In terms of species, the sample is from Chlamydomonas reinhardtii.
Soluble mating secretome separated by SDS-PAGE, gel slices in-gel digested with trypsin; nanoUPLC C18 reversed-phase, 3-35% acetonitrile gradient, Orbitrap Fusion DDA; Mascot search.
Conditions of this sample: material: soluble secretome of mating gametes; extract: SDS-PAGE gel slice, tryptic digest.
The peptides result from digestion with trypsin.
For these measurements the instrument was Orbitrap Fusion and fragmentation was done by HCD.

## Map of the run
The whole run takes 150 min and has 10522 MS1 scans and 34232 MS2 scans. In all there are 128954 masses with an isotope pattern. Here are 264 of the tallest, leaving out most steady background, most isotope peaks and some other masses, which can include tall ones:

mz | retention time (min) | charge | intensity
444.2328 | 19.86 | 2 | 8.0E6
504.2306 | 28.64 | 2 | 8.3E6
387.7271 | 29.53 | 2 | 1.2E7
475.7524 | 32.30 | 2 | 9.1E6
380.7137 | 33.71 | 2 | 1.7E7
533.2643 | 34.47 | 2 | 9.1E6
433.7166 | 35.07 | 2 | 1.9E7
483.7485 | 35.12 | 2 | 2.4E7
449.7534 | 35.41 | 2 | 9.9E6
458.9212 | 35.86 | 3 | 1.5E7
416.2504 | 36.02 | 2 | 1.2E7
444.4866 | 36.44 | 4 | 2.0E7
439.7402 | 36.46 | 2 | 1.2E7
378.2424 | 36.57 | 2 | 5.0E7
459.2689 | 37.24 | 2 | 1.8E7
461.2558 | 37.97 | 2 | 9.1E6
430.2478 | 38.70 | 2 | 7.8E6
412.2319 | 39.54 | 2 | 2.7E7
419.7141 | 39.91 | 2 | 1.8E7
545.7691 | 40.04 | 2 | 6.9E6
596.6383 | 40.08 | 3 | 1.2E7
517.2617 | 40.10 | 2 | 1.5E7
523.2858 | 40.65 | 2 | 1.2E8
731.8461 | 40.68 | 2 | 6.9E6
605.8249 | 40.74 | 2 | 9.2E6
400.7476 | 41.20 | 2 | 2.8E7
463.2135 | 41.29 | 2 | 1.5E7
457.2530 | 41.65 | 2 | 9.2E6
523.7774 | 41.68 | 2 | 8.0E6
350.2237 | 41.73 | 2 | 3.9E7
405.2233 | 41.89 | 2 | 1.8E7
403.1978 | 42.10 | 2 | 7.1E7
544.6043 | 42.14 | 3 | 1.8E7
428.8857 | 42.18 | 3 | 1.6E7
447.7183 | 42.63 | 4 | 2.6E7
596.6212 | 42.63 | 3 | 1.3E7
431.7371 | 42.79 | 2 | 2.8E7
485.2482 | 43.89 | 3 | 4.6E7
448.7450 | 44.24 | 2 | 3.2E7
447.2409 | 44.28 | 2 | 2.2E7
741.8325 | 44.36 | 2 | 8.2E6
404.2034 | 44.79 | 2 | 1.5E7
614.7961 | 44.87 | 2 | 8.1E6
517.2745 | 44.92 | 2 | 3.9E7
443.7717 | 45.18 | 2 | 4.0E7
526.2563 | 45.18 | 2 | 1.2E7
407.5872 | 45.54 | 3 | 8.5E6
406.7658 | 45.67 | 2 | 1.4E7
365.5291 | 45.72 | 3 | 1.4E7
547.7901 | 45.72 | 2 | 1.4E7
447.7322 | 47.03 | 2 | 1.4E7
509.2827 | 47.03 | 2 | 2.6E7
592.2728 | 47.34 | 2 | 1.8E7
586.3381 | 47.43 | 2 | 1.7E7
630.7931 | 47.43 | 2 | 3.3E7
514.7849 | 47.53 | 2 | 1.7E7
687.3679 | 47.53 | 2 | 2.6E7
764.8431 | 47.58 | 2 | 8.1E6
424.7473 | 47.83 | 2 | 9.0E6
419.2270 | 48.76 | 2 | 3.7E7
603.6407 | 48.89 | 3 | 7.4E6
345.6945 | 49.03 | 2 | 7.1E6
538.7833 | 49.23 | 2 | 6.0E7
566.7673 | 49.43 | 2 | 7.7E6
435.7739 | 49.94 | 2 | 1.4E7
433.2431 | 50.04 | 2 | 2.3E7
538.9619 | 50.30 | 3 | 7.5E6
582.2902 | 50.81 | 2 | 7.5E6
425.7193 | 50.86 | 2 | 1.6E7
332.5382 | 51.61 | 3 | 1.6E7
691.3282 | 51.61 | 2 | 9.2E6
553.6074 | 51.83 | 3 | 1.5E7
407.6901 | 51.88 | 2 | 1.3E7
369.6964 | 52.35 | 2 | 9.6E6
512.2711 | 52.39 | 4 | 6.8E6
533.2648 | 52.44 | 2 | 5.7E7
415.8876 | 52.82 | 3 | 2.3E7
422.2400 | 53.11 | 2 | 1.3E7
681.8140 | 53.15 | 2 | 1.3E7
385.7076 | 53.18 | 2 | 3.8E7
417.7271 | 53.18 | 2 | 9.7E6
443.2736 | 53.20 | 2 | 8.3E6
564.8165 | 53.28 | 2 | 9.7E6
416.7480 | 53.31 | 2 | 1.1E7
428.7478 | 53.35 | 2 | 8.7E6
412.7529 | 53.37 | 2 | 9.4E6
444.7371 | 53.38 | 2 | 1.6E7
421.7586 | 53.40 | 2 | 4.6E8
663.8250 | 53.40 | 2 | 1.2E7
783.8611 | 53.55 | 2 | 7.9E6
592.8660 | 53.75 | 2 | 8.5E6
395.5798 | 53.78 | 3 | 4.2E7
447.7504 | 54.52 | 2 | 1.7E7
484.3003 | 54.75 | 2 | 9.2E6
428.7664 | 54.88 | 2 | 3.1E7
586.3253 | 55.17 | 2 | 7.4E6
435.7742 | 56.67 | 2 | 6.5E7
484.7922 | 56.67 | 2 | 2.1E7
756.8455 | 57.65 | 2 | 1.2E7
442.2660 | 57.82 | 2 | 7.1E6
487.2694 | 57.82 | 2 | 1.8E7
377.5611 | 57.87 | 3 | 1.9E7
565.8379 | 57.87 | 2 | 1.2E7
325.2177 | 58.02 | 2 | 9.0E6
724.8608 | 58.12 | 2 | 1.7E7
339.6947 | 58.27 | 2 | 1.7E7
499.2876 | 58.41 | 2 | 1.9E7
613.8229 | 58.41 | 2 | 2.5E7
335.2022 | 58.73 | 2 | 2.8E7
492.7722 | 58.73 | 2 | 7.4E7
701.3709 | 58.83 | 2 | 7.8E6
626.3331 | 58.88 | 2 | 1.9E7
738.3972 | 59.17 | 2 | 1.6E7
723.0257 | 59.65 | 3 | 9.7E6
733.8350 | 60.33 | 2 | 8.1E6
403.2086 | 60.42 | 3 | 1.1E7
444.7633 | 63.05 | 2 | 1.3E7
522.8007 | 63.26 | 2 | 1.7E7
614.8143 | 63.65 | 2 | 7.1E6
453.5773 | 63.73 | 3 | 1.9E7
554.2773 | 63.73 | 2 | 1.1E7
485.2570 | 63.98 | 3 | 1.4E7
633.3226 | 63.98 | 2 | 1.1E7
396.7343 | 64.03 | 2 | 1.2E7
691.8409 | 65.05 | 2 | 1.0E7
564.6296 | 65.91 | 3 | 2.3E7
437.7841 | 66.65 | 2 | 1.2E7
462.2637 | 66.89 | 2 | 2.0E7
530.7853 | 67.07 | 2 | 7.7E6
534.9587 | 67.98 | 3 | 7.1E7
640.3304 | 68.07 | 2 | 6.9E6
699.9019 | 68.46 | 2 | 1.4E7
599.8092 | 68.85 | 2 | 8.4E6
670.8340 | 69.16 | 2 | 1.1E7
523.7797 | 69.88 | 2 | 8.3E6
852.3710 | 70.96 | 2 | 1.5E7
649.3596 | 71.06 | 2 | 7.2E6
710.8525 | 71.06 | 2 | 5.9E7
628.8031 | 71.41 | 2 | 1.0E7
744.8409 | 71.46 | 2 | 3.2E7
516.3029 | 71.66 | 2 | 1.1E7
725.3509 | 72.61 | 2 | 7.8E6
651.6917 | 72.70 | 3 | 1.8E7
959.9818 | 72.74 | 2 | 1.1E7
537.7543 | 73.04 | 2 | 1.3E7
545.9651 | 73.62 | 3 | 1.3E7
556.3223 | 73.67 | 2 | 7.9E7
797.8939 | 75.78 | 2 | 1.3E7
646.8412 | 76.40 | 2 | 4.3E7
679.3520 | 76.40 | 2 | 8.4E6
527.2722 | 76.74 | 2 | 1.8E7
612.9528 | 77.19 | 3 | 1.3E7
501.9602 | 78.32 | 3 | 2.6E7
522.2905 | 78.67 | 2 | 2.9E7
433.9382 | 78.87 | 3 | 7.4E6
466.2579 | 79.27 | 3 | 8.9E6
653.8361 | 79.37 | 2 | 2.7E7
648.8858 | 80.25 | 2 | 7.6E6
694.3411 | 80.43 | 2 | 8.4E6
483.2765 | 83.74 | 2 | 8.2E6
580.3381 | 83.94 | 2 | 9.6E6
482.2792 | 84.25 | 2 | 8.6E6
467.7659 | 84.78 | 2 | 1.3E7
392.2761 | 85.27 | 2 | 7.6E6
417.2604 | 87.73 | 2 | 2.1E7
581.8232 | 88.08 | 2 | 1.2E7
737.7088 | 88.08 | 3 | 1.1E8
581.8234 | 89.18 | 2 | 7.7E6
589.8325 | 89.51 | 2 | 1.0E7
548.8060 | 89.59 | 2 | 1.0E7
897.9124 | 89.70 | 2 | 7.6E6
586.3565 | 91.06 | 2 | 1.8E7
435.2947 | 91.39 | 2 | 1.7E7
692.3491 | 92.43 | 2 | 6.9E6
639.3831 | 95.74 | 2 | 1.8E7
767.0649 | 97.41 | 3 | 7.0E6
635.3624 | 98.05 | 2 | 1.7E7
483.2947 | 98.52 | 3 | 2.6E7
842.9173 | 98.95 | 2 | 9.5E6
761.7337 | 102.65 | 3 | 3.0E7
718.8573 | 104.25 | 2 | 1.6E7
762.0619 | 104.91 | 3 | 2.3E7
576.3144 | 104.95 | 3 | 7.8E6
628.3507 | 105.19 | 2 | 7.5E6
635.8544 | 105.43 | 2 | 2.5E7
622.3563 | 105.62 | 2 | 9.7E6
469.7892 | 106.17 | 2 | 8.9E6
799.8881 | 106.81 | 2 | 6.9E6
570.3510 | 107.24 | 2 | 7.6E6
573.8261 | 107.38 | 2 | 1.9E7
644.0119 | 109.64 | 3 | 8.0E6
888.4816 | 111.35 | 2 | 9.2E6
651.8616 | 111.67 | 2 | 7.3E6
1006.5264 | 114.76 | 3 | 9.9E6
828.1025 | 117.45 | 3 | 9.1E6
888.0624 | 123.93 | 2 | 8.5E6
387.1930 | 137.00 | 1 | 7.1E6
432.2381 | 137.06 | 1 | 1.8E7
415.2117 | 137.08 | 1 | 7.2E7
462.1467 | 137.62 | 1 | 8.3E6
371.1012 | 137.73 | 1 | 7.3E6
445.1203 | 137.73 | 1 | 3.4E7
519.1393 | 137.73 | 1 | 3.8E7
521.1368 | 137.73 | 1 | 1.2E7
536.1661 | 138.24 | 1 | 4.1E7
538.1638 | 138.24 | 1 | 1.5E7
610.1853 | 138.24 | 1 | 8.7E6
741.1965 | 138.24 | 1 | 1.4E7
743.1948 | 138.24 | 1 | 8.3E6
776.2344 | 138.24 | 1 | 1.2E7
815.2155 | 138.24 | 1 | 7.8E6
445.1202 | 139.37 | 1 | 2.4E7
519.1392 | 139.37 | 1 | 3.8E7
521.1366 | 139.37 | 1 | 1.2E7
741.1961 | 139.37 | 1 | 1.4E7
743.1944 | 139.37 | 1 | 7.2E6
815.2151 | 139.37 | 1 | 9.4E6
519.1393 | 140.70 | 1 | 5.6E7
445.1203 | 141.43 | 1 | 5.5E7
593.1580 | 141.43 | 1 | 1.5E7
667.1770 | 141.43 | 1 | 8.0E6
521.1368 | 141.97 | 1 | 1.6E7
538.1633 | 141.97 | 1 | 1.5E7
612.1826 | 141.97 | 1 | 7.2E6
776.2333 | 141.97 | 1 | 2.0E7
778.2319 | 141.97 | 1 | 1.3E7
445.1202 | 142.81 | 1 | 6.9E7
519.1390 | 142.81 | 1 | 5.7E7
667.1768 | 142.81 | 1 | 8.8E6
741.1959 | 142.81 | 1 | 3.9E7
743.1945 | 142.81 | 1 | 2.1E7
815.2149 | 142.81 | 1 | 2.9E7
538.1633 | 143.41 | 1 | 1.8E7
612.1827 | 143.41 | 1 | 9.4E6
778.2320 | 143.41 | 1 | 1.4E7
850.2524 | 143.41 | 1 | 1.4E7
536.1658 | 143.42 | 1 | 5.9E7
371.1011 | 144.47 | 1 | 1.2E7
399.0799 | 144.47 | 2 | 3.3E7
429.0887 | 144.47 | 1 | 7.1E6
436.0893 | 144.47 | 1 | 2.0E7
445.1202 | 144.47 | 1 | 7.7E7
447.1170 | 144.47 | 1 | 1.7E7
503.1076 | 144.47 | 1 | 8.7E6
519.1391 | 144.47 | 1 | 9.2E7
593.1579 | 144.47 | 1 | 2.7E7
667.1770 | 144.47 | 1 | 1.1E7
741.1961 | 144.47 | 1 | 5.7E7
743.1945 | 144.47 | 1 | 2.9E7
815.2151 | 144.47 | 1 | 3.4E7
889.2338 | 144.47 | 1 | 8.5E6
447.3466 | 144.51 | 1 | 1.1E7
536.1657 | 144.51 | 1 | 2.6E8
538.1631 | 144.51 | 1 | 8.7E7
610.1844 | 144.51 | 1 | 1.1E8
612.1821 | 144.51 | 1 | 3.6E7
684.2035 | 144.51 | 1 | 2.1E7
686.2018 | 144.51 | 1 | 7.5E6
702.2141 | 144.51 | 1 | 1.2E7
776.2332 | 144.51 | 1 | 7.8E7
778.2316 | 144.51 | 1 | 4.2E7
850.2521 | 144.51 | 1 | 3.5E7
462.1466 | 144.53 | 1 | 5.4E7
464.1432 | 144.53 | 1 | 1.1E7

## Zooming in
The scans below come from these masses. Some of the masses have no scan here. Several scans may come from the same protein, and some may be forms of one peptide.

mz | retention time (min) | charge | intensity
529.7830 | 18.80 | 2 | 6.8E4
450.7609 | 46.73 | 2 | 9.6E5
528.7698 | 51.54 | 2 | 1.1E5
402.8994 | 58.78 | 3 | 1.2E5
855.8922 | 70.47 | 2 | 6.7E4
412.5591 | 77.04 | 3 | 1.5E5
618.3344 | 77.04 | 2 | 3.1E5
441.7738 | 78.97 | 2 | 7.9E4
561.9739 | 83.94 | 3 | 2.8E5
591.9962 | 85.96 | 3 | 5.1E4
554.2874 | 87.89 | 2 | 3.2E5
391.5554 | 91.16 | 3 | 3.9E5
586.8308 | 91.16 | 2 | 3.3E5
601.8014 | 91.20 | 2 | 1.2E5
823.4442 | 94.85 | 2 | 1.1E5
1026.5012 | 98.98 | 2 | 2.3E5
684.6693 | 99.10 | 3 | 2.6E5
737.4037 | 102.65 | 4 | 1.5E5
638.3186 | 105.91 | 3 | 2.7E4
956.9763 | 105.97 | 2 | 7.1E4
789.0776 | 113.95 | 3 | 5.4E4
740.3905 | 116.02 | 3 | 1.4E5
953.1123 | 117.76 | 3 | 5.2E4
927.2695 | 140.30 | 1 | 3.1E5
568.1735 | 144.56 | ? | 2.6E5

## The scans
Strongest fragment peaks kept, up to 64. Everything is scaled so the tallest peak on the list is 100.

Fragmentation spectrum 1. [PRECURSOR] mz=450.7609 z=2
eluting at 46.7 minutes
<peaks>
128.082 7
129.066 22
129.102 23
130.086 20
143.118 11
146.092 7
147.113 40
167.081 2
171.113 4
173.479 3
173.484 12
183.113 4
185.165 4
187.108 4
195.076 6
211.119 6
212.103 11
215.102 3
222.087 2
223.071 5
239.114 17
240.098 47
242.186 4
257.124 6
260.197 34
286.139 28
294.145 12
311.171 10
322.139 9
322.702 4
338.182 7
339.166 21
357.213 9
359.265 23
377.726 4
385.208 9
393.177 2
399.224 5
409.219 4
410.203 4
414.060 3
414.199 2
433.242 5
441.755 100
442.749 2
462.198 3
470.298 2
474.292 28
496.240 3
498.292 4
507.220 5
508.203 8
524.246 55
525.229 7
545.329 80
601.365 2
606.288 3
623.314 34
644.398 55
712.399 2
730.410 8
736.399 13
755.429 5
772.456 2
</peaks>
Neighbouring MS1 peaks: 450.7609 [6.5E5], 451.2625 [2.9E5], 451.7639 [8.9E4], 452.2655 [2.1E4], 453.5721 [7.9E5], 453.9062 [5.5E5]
Matches:
1. QQVADVLK (0.99)
From: phenylalanine--tRNA ligase (CHLRE_02g079600v5, A0A2K3E0H7)
Fragment assignments:
129.10  y1-18
130.09  y1-17
143.12  int(VA-28)
147.11  y1
171.11  int(VA)
187.11  int(DV-28)
215.10  int(DV)
239.11  b2-18
240.10  b2-17
242.19  y2-18
257.12  b2
260.20  y2
286.14  int(VAD)
322.70  y6^2
338.18  b3-18
339.17  b3-17
359.27  y3
377.73  y7-18^2
385.21  int(VADV)
399.22  int(ADVL)
409.22  b4-18
410.20  b4-17
414.20  int(QVAD)
441.76  precursor-18^2
474.29  y4
524.25  b5-18
525.23  b5-17
545.33  y5
623.31  b6-18
644.40  y6
736.40  b7-18
755.43  y7-17
772.46  y7

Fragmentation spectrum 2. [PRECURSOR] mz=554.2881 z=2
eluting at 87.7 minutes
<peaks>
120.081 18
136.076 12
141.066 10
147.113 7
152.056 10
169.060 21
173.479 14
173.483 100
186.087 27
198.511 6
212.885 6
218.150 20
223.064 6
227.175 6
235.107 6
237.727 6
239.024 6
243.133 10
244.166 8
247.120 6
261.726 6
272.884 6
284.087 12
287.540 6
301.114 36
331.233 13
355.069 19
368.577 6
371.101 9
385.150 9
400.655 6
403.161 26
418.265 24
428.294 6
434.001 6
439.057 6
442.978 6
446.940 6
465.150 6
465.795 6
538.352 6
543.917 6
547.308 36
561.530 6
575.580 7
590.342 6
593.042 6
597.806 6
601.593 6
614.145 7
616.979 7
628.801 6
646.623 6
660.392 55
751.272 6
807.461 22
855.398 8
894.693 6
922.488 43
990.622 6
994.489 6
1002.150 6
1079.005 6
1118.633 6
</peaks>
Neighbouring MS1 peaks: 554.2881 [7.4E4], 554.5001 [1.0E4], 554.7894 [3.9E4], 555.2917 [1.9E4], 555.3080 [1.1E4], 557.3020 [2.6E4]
Matches:
1. ANDFLESLAK (0.99)
From: Coatomer subunit delta (CHLRE_02g089100v5, A8I901)
Fragment assignments:
120.08  imm. F
147.11  y1
169.06  b2-17
186.09  b2
218.15  y2
243.13  int(LE)
284.09  b3-17
301.11  b3
331.23  y3
418.27  y4
547.31  y5
660.39  y6
807.46  y7
922.49  y8

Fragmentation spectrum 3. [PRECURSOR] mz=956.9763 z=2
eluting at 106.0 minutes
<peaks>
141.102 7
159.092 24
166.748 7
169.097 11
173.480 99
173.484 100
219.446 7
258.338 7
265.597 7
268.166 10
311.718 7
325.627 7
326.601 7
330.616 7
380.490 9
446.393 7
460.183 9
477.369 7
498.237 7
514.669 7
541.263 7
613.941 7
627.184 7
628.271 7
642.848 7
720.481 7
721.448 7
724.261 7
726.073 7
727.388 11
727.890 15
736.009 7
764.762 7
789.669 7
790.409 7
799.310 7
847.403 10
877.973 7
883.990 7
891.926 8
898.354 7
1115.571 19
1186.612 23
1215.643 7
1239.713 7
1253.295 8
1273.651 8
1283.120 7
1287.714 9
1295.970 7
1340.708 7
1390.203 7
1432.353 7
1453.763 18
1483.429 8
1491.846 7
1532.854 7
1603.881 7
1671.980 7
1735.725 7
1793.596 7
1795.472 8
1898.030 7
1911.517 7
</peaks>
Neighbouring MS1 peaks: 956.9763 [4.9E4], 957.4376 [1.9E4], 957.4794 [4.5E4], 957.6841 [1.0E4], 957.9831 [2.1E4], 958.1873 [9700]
Matches:
1. SGEWPAVAPVEWEVTGAK (0.90)
From: Carboxypeptidase (CHLRE_06g279400v5, A8J1Y2)
Fragment assignments:
159.09  imm. W
460.18  b4
628.27  b6
727.39  y14^2
727.89  y14^2 13C
790.41  y7
1115.57  y10
1186.61  y11
1453.76  y14

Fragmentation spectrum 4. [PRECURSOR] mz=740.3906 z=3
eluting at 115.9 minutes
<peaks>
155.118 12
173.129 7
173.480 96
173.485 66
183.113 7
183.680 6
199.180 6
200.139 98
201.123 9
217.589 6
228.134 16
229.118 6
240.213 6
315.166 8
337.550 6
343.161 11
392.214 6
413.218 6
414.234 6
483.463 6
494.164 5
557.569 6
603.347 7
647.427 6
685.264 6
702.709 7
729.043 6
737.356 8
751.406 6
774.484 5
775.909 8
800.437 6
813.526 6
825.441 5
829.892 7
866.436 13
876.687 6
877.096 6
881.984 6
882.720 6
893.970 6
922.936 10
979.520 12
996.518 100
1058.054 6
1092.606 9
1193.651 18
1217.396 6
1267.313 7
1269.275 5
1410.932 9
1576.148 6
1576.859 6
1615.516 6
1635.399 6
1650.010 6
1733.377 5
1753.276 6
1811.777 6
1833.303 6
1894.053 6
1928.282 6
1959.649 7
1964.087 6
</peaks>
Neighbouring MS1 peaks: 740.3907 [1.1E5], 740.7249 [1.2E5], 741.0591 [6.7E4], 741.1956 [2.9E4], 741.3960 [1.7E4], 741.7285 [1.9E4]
Matches:
1. NIGGDLVEEVTLIDNFTNKK (0.90)
From: phenylalanine--tRNA ligase (CHLRE_02g079600v5, A0A2K3E0H7)
Fragment assignments:
200.14  a2
228.13  b2
343.16  int(IDN)
751.41  y6
775.91  y13^2
825.44  y14^2
866.44  y7
881.98  y15^2
979.52  y8
996.52  y18^2
1092.61  y9
1193.65  y10

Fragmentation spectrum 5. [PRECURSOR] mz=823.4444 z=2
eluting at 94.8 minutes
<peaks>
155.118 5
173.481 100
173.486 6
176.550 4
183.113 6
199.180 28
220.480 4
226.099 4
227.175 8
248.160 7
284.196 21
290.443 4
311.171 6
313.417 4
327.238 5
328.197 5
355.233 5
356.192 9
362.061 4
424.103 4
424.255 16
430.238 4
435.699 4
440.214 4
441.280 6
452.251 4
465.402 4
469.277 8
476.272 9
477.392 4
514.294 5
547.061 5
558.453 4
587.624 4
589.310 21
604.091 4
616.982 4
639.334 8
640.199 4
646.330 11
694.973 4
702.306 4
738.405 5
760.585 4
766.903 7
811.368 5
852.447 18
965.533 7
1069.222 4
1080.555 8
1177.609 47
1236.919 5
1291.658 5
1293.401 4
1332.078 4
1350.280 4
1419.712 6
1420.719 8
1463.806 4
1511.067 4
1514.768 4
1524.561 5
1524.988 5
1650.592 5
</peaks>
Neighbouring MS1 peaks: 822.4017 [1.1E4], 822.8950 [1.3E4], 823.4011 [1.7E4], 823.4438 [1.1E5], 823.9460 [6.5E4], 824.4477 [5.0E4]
Matches:
1. ILGANPDINVYDITK (0.99)
From: Carboxypeptidase (CHLRE_06g279400v5, A8J1Y2)
Fragment assignments:
199.18  a2
227.18  b2
248.16  y2
284.20  b3
327.24  a4
355.23  b4
356.19  int(LGAN)
440.21  int(NPDI)
441.28  a5
452.25  b5-17
469.28  b5
476.27  y4
589.31  y10^2
639.33  y5
646.33  y11^2
738.41  y6
766.90  y14^2
852.45  y7
965.53  y8
1080.56  y9
1177.61  y10
1291.66  y11
1419.71  y13
1420.72  y13 13C

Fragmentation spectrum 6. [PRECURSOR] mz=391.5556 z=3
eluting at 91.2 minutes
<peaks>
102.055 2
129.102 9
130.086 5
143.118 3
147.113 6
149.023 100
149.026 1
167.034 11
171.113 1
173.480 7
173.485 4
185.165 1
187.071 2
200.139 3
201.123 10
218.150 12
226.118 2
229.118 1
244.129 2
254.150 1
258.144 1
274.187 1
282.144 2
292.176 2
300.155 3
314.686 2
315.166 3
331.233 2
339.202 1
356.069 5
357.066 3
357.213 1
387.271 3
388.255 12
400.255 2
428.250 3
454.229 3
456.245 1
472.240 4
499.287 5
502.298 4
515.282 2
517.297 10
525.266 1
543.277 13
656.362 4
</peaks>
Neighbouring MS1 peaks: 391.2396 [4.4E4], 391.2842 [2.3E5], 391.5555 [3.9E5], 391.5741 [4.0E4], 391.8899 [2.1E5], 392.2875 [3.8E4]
Matches:
1. DLKDALEGLAK (0.99)
From: phenylalanine--tRNA ligase (CHLRE_02g079600v5, A0A2K3E0H7)
Fragment assignments:
102.06  imm. E
129.10  y1-18
130.09  y1-17
147.11  y1
200.14  y2-18
201.12  a2
218.15  y2
229.12  b2
300.16  int(DAL)
315.17  int(KDA)
331.23  y3
339.20  b3-18
357.21  b3
388.26  y4
428.25  int(LKDA)
454.23  b4-18
472.24  b4
499.29  y5-18
515.28  a5
517.30  y5
525.27  b5-18
543.28  b5
656.36  b6

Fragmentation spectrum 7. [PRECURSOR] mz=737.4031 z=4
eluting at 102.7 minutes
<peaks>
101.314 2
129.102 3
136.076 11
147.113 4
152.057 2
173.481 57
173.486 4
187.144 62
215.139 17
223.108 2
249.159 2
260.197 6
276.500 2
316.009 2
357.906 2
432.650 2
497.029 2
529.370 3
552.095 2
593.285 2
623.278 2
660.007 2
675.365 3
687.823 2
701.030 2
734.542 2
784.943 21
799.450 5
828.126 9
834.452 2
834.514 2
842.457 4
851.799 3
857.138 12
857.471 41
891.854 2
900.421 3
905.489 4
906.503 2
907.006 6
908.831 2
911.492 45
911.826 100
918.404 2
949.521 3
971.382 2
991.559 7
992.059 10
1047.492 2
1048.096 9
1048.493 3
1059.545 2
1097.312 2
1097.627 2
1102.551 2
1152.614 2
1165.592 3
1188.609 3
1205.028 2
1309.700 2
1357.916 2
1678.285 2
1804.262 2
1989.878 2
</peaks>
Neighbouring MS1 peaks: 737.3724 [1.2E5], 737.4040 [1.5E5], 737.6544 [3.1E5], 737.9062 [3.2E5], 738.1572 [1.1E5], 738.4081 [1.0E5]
Matches:
1. TLYSSSNVLGLKDPARPFPTGSELGVLK (0.90)
From: Coatomer subunit delta (CHLRE_02g089100v5, A8I901)
Fragment assignments:
129.10  y1-18
136.08  imm. Y
147.11  y1
187.14  a2
215.14  b2
260.20  y2
529.37  y5
784.94  y15^2
828.13  y24^3
842.46  y16^2
857.14  y25^3
906.50  y17^2
911.49  y26^3
911.83  y26^3 13C
991.56  y19^2
992.06  y19^2 13C
1048.10  y20^2
1097.63  y21^2

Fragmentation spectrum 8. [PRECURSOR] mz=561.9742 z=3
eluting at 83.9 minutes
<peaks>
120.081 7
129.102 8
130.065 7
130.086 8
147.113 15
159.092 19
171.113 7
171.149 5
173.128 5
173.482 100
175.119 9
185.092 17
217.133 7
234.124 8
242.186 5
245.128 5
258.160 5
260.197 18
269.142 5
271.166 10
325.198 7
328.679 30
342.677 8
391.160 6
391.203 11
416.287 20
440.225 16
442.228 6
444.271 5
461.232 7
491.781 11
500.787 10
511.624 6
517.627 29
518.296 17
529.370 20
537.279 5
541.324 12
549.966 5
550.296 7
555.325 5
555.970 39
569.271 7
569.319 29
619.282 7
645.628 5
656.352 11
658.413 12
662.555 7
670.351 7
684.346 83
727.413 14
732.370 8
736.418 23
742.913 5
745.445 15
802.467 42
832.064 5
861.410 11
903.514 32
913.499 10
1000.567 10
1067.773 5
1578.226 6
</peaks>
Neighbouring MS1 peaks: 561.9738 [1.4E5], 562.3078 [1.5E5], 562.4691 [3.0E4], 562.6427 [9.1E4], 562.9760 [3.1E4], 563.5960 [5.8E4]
Relative to scan 7, this peptide measures about 1262.68 Da lighter. The peaks in common include that scan's y1, y2 and y5.
Matches:
1. DPARPFPTGSELGVLK (0.99)
From: Coatomer subunit delta (CHLRE_02g089100v5, A8I901)
Fragment assignments:
120.08  imm. F
129.10  y1-18
130.09  y1-17
147.11  y1
171.11  int(LG)
185.09  a2
217.13  int(PF-28)
242.19  y2-18
245.13  int(PF)
260.20  y2
269.14  b5^2
325.20  int(PAR)
342.68  b6^2
391.20  b7^2
416.29  y4
440.23  b4
461.23  b9-18^2
491.78  y10-18^2
500.79  y10^2
529.37  y5
537.28  b5
555.97  precursor-18^3
569.27  b11-18^2
569.32  int(PARPF)
656.35  a6
658.41  y6
684.35  b6
727.41  y14-18^2
736.42  y14^2
745.45  y7
802.47  y8
903.51  y9
1000.57  y10

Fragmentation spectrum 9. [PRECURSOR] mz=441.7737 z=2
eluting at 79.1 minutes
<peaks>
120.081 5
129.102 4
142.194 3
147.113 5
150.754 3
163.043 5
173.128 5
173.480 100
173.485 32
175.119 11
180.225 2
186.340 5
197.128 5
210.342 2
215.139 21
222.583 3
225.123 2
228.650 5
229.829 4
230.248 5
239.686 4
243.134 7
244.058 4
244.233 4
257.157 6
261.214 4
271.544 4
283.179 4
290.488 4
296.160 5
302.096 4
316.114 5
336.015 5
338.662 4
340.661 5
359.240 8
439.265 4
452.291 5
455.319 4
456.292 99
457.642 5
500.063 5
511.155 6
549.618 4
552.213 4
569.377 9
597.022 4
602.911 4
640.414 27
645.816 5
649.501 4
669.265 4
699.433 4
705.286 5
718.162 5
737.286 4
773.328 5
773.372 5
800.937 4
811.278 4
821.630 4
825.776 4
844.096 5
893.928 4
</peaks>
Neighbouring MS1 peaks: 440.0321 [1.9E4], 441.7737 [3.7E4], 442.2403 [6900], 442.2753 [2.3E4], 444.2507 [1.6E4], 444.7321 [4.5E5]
Matches:
1. ELALPLAR (0.99)
From: ARMET C-terminal domain-containing protein (CHLRE_13g570400v5, A0A2K3CZL8)
Fragment assignments:
175.12  y1
215.14  a2
225.12  b2-18
228.65  y4^2
243.13  b2
296.16  b3-18
359.24  y3
439.27  y4-17
456.29  y4
569.38  y5
640.41  y6

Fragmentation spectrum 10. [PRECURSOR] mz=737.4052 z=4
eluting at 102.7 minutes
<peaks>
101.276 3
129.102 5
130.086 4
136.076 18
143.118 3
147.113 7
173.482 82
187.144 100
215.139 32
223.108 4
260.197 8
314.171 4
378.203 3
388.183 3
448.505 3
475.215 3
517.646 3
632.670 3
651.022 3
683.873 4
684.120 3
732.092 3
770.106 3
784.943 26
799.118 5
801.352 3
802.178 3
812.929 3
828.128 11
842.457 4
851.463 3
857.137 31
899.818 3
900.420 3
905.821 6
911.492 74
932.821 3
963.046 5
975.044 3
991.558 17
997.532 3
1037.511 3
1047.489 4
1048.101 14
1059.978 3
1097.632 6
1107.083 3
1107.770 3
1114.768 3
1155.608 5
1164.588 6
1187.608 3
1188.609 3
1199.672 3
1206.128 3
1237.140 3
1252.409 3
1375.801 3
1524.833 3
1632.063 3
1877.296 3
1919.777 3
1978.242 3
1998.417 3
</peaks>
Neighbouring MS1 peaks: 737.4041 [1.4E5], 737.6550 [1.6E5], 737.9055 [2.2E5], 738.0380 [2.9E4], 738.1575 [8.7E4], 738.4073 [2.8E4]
The same precursor as scan 7 and at about the same time. The peaks in common include scan 7's y15^2, y16^2, y19^2, y20^2, y21^2, y24^3, y25^3 and y26^3.
Matches:
1. TLYSSSNVLGLKDPARPFPTGSELGVLK (0.90)
From: Coatomer subunit delta (CHLRE_02g089100v5, A8I901)
Fragment assignments:
129.10  y1-18
130.09  y1-17
136.08  imm. Y
147.11  y1
187.14  a2
215.14  b2
260.20  y2
378.20  b3
388.18  int(SSNV)
683.87  y26^4
684.12  y26^4 13C
732.09  y21^3
770.11  y22^3
784.94  y15^2
799.12  y23^3
828.13  y24^3
842.46  y16^2
857.14  y25^3
911.49  y26^3
963.05  y18^2
991.56  y19^2
1048.10  y20^2
1097.63  y21^2

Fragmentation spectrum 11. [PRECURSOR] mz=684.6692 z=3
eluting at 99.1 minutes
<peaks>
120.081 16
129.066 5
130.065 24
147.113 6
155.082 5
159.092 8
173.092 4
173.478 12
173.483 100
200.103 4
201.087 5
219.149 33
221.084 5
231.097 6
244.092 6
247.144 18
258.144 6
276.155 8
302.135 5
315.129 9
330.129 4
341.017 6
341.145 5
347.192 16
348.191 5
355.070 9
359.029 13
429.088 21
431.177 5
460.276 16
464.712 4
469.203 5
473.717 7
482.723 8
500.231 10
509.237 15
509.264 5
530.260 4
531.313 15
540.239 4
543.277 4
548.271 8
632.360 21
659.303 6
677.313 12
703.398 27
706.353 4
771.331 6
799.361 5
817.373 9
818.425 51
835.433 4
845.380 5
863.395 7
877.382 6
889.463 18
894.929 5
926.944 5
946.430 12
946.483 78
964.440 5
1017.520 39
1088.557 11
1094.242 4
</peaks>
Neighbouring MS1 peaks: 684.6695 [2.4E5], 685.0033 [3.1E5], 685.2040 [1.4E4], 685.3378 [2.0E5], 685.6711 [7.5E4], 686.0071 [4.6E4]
Matches:
1. VFTEAEWTAAGADATALAEK (0.99)
From: phenylalanine--tRNA ligase (CHLRE_02g079600v5, A0A2K3E0H7)
Fragment assignments:
120.08  imm. F
129.07  int(AG)
147.11  y1
155.08  int(TA-18)
159.09  imm. W
173.09  int(TA)
200.10  int(AAG)
201.09  int(EA)
219.15  a2
231.10  int(TE)
244.09  int(GAD)
247.14  b2
258.14  y2-18
276.16  y2
302.14  int(TEA)
315.13  int(AGAD)
330.13  int(EAE)
347.19  y3
348.19  b3
431.18  int(TEAE)
460.28  y4
509.26  y11^2
530.26  b5-18
531.31  y5
548.27  b5
632.36  y6
659.30  b6-18
677.31  b6
703.40  y7
818.43  y8
845.38  b7-18
863.40  b7
889.46  y9
946.43  b8-18
946.48  y10
964.44  b8
1017.52  y11
1088.56  y12

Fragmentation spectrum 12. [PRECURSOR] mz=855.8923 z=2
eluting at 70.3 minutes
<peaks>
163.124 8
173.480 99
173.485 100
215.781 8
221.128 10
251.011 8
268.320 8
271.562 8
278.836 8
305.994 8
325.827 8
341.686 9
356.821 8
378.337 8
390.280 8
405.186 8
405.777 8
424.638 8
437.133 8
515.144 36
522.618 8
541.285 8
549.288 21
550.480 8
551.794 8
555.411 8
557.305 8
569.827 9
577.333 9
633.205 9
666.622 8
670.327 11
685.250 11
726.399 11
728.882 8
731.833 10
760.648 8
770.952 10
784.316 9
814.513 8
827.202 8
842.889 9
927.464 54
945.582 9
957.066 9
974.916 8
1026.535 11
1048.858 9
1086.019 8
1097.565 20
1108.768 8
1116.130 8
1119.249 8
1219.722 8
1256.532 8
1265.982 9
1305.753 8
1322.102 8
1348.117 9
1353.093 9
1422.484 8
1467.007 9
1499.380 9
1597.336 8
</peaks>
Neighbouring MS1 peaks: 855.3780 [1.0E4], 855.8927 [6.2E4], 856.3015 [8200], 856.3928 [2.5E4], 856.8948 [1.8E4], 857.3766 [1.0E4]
Matches:
1. TFC[+47.9847]DVAVASVEHTQR (0.85)
2. none of these (0.15)
From: Coatomer subunit delta (CHLRE_02g089100v5, A8I901)
Fragment assignments:
221.13  a2
437.13  int(C[+47.9847]DVA)
515.14  b4
541.29  y4
549.29  y10^2
670.33  y5
685.25  b6
731.83  y13^2
784.32  b7
927.46  y8
1026.54  y9
1097.57  y10

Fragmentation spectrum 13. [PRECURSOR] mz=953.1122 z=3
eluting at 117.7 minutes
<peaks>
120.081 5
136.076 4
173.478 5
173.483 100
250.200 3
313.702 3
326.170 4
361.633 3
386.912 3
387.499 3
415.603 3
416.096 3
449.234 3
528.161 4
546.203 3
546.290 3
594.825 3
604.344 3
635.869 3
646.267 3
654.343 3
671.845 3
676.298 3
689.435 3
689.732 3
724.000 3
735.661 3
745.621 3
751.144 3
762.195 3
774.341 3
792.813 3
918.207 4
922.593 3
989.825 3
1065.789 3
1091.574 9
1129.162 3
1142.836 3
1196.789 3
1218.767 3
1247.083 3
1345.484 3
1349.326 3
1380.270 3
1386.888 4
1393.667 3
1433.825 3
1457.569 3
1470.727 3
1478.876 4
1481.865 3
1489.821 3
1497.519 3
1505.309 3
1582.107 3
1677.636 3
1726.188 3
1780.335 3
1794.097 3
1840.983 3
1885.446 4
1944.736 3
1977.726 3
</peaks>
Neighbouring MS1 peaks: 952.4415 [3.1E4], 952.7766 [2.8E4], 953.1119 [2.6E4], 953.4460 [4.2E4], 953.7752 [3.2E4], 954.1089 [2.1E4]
Matches:
1. SGSMEFVTSAADAEAFYPVEVAFTSNK picked at isotope +2 (0.55)
2. none of these (0.45)
From: Coatomer subunit delta (CHLRE_02g089100v5, A8I901), if the peptide is right
Fragment assignments:
120.08  imm. F
136.08  imm. Y
449.23  y4
546.29  y10^2
1091.57  y10
1247.08  y23^2

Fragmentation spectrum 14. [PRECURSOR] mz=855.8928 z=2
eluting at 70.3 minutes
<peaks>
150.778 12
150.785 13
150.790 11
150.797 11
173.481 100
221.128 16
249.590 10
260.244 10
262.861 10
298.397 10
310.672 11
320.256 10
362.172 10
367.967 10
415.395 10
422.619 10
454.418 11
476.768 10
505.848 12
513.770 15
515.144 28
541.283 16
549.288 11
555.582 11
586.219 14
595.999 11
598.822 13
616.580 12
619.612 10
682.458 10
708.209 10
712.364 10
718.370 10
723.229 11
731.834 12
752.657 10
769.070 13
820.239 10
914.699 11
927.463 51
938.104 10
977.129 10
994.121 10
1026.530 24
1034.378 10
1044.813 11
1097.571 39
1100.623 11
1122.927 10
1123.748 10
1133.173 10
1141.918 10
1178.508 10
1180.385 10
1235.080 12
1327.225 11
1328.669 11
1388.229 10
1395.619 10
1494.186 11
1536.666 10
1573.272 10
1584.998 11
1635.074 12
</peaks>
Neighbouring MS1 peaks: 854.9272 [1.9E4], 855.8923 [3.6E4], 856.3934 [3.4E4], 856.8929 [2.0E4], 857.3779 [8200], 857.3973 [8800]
The same precursor as scan 12 and at about the same time. Recurring here: that scan's b4, y4, y8, y9, y10, y10^2 and y13^2.
Matches:
1. TFC[+47.9847]DVAVASVEHTQR (0.90)
From: Coatomer subunit delta (CHLRE_02g089100v5, A8I901)
Fragment assignments:
221.13  a2
513.77  y9^2
515.14  b4
541.28  y4
549.29  y10^2
598.82  y11^2
731.83  y13^2
927.46  y8
1026.53  y9
1097.57  y10
1536.67  b14

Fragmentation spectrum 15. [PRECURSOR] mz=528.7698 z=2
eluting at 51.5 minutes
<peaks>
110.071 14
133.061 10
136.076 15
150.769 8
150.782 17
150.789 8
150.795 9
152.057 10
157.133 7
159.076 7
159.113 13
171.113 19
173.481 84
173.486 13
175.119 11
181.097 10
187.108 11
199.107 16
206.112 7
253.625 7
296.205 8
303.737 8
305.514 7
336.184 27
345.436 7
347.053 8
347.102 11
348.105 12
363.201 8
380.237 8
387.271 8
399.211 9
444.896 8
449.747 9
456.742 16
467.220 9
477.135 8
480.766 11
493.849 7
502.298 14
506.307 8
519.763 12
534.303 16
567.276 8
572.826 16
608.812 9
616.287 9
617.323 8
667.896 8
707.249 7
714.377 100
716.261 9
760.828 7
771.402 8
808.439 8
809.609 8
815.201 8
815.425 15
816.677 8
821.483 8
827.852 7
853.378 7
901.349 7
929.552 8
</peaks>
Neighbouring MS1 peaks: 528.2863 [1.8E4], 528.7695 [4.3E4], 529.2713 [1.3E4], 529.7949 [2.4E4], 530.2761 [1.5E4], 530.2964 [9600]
Matches:
1. SGPTPDDLVR (0.99)
From: ARMET C-terminal domain-containing protein (CHLRE_13g570400v5, A0A2K3CZL8)
Fragment assignments:
175.12  y1
387.27  y3
399.21  y7-18^2
456.74  y8^2
502.30  y4
519.76  precursor-18^2
617.32  y5
714.38  y6
815.43  y7

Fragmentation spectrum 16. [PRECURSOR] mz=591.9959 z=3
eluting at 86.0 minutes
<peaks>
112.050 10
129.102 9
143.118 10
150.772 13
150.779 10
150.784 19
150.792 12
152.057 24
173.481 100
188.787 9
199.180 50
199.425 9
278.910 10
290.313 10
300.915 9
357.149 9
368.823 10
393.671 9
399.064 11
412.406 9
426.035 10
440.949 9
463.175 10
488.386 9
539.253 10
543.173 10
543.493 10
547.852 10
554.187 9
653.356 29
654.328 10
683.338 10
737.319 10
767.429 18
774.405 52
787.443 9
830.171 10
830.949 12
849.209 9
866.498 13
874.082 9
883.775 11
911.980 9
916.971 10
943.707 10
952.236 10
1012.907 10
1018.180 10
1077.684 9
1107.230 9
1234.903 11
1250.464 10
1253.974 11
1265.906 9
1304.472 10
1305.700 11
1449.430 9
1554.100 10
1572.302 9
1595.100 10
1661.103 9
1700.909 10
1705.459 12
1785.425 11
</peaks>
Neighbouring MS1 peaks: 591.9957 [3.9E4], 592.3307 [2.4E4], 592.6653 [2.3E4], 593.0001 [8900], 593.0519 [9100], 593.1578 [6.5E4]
Relative to scan 5, the neutral mass is about 128.09 Da heavier. Shifted by that mass, divided by the ion's charge: that scan's y5 to 767.43 (y6 here), y6 to 866.50 (y7 here), y10 to 1305.70 (y11 here), y10^2 to 653.36 (y11^2 here), y14^2 to 830.95 (y15^2 here).
Matches:
1. ILGANPDINVYDITKK (0.90)
From: Carboxypeptidase (CHLRE_06g279400v5, A8J1Y2)
Fragment assignments:
129.10  y1-18
199.18  a2
653.36  y11^2
767.43  y6
774.41  y14^2
830.95  y15^2
866.50  y7
1305.70  y11

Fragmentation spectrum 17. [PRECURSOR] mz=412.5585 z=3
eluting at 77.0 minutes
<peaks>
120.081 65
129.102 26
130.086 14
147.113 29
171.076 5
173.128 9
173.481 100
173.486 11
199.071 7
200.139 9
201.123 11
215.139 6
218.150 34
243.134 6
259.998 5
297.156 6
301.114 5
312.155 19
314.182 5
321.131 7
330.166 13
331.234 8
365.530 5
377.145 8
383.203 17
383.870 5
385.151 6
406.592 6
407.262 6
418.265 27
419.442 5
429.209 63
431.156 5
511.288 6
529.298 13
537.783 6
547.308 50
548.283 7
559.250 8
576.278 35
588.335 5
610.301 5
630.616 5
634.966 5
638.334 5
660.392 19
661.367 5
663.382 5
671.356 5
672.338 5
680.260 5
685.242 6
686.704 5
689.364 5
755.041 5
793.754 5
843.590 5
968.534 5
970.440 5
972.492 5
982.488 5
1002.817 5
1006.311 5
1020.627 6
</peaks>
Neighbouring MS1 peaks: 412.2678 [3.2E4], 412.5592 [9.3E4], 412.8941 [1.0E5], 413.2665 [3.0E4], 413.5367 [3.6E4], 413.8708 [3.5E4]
Compared with scan 2, the neutral mass is about 128.09 Da heavier. Recurring here: scan 2's y1, y2, y3, y4, y5 and y6. Shifted by that mass: scan 2's b2 to 314.18 (b3 here), b3 to 429.21 (b4 here).
Matches:
1. KANDFLESLAK (0.99)
From: Coatomer subunit delta (CHLRE_02g089100v5, A8I901)
Fragment assignments:
120.08  imm. F
129.10  y1-18
130.09  y1-17
147.11  y1
200.14  b2
201.12  y2-17
215.14  int(LE-28)
218.15  y2
243.13  int(LE)
297.16  b3-17
301.11  int(AND)
312.16  int(LES-18)
314.18  b3
330.17  int(LES)
331.23  y3
377.15  int(NDF)
418.27  y4
429.21  b4
529.30  y5-18
547.31  y5
548.28  a5
559.25  b5-17
576.28  b5
660.39  y6
661.37  a6
671.36  b6-18
672.34  b6-17
689.36  b6

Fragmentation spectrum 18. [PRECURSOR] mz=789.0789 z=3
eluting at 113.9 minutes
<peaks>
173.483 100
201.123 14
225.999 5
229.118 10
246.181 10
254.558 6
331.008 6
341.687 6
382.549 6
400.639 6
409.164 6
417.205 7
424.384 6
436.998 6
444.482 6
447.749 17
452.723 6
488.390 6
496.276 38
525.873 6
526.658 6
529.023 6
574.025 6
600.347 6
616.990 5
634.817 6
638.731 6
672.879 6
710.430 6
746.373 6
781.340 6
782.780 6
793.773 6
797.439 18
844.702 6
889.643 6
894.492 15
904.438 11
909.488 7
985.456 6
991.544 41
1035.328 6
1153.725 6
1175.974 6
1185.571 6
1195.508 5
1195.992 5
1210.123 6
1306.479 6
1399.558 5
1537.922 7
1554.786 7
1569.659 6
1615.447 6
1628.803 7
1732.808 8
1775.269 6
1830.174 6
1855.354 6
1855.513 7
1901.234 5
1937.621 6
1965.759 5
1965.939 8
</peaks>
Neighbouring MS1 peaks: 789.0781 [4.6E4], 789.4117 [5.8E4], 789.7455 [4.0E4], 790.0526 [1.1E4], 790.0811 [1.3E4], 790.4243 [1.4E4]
Matches: unassigned

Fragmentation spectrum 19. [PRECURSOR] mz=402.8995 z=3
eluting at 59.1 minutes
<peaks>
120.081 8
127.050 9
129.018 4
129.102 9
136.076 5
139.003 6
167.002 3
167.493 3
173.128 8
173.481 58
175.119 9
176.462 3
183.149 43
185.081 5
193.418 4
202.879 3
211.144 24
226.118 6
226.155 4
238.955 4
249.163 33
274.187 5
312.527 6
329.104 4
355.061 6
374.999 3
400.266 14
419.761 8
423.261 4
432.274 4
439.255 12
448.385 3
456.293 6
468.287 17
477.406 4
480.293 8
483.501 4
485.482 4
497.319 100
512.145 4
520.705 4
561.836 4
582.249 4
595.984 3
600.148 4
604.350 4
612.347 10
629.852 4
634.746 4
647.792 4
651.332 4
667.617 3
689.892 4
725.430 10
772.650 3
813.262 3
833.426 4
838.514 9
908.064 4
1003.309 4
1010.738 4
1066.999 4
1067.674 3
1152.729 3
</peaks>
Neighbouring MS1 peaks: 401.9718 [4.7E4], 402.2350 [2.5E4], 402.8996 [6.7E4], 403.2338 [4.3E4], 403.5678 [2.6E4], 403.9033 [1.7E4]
Matches:
1. GDVPLIDPPKR (0.99)
From: Carboxypeptidase (CHLRE_06g279400v5, A8J1Y2)
Fragment assignments:
175.12  y1
249.16  y4^2
312.53  y8^3
400.27  y3
419.76  y7^2
439.26  int(PLID)
468.29  y8^2
480.29  y4-17
497.32  y4
612.35  y5
725.43  y6
838.51  y7

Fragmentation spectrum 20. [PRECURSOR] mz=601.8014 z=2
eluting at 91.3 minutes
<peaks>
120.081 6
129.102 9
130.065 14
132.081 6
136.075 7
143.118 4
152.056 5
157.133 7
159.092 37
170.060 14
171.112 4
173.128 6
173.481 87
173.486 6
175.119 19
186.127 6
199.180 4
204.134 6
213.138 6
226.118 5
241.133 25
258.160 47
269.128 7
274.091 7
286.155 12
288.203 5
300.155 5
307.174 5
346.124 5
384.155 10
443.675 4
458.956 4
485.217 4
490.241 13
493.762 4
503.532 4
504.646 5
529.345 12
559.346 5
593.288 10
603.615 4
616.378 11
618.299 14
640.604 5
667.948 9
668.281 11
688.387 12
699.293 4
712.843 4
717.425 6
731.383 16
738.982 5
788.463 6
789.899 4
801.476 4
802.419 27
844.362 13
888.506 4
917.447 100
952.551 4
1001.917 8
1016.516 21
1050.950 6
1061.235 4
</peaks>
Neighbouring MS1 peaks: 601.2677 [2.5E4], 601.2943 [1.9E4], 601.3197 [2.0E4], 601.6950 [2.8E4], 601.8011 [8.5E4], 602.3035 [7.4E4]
Matches:
1. WVDALQWER (0.99)
From: Carboxypeptidase (CHLRE_06g279400v5, A8J1Y2)
Fragment assignments:
159.09  imm. W
175.12  y1
258.16  a2
286.16  b2
300.16  int(DAL)
490.24  y3
593.29  precursor-17^2
618.30  y4
731.38  y5
802.42  y6
917.45  y7
1016.52  y8

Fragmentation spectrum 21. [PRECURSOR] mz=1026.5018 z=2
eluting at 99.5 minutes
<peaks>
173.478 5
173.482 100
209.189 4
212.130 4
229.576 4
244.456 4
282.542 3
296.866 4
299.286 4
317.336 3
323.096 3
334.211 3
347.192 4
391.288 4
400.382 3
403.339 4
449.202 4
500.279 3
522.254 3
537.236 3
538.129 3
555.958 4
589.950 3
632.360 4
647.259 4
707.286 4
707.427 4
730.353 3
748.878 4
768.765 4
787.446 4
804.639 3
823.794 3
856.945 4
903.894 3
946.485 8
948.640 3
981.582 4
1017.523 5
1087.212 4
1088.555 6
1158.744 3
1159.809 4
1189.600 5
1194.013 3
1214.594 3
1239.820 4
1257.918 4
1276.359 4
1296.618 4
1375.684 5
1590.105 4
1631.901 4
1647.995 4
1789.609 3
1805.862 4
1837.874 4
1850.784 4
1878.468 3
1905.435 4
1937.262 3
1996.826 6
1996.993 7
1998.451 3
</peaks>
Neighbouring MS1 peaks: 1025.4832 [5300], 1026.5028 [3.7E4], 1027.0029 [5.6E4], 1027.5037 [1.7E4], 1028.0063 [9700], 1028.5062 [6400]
Same neutral mass as scan 11, at another charge and at about the same time. The peaks in common include that scan's y3, y6, y10, y11 and y12.
Matches:
1. VFTEAEWTAAGADATALAEK (0.90)
From: phenylalanine--tRNA ligase (CHLRE_02g079600v5, A0A2K3E0H7)
Fragment assignments:
347.19  y3
632.36  y6
946.49  y10
1017.52  y11
1088.56  y12
1189.60  y13
1375.68  y14
1805.86  y18

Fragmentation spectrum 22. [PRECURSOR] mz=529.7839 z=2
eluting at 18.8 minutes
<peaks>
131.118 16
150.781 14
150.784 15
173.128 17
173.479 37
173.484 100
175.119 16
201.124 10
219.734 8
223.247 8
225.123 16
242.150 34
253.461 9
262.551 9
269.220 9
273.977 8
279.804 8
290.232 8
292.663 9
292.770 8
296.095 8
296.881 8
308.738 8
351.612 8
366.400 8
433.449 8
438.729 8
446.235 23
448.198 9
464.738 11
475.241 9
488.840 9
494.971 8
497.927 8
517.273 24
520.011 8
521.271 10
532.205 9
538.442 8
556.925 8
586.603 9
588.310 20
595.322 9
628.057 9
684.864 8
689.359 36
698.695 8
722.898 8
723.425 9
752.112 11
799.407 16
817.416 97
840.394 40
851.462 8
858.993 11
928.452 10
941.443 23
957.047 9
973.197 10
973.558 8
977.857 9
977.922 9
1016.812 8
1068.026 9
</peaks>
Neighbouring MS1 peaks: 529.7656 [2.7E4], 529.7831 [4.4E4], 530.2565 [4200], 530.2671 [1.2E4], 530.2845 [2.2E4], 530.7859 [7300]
Matches:
1. LQQTAAAAER (0.99)
From: ARMET C-terminal domain-containing protein (CHLRE_13g570400v5, A0A2K3CZL8)
Fragment assignments:
175.12  y1
225.12  b2-17
242.15  b2
446.24  y4
517.27  y5
521.27  precursor-17^2
588.31  y6
595.32  b6-18
689.36  y7
799.41  y8-18
817.42  y8
928.45  y9-17

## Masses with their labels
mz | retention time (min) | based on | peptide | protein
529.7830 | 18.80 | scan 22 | LQQTAAAAER | ARMET C-terminal domain-containing protein (A0A2K3CZL8)
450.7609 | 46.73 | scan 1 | QQVADVLK | phenylalanine--tRNA ligase (A0A2K3E0H7)
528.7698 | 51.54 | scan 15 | SGPTPDDLVR | ARMET C-terminal domain-containing protein (A0A2K3CZL8)
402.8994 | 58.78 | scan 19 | GDVPLIDPPKR | Carboxypeptidase (A8J1Y2)
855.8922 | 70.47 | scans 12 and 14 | TFC[+47.9847]DVAVASVEHTQR | Coatomer subunit delta (A8I901)
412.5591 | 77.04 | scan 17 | KANDFLESLAK | Coatomer subunit delta (A8I901)
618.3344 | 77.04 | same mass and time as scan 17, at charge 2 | KANDFLESLAK | Coatomer subunit delta (A8I901)
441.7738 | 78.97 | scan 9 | ELALPLAR | ARMET C-terminal domain-containing protein (A0A2K3CZL8)
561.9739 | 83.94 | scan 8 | DPARPFPTGSELGVLK | Coatomer subunit delta (A8I901)
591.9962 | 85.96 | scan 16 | ILGANPDINVYDITKK | Carboxypeptidase (A8J1Y2)
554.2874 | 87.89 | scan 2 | ANDFLESLAK | Coatomer subunit delta (A8I901)
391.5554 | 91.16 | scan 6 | DLKDALEGLAK | phenylalanine--tRNA ligase (A0A2K3E0H7)
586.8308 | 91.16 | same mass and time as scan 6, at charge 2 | DLKDALEGLAK | phenylalanine--tRNA ligase (A0A2K3E0H7)
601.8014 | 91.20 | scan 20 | WVDALQWER | Carboxypeptidase (A8J1Y2)
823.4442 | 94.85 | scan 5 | ILGANPDINVYDITK | Carboxypeptidase (A8J1Y2)
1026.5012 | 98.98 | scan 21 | VFTEAEWTAAGADATALAEK | phenylalanine--tRNA ligase (A0A2K3E0H7)
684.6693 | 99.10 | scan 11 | VFTEAEWTAAGADATALAEK | phenylalanine--tRNA ligase (A0A2K3E0H7)
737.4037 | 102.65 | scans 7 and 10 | TLYSSSNVLGLKDPARPFPTGSELGVLK | Coatomer subunit delta (A8I901)
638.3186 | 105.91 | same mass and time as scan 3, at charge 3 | SGEWPAVAPVEWEVTGAK | Carboxypeptidase (A8J1Y2)
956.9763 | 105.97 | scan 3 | SGEWPAVAPVEWEVTGAK | Carboxypeptidase (A8J1Y2)
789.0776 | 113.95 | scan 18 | unassigned | -
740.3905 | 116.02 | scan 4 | NIGGDLVEEVTLIDNFTNKK | phenylalanine--tRNA ligase (A0A2K3E0H7)
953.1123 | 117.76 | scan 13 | SGSMEFVTSAADAEAFYPVEVAFTSNK picked at isotope +2 (uncertain) | Coatomer subunit delta (A8I901), if the peptide is right
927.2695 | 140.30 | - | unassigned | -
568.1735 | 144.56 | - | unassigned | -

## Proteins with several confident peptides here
- Scans 1, 4, 6, 11 and 21: 4 peptides of phenylalanine--tRNA ligase (CHLRE_02g079600v5, A0A2K3E0H7). These scans cover residues 210-240, 371-390 and 423-430 of its 434 residues.
- Scans 2, 7, 8, 10, 12, 14 and 17: 5 peptides of Coatomer subunit delta (CHLRE_02g089100v5, A8I901). These scans cover residues 236-246, 336-363 and 477-491 of its 511 residues. Scan 13 may belong here too.
- Scans 3, 5, 16, 19 and 20: 5 peptides of Carboxypeptidase (CHLRE_06g279400v5, A8J1Y2). These scans cover residues 43-53, 288-303 and 387-413 of its 571 residues.
- Scans 9, 15 and 22: 3 peptides of ARMET C-terminal domain-containing protein (CHLRE_13g570400v5, A0A2K3CZL8). These scans cover residues 258-267, 280-287 and 300-309 of its 530 residues.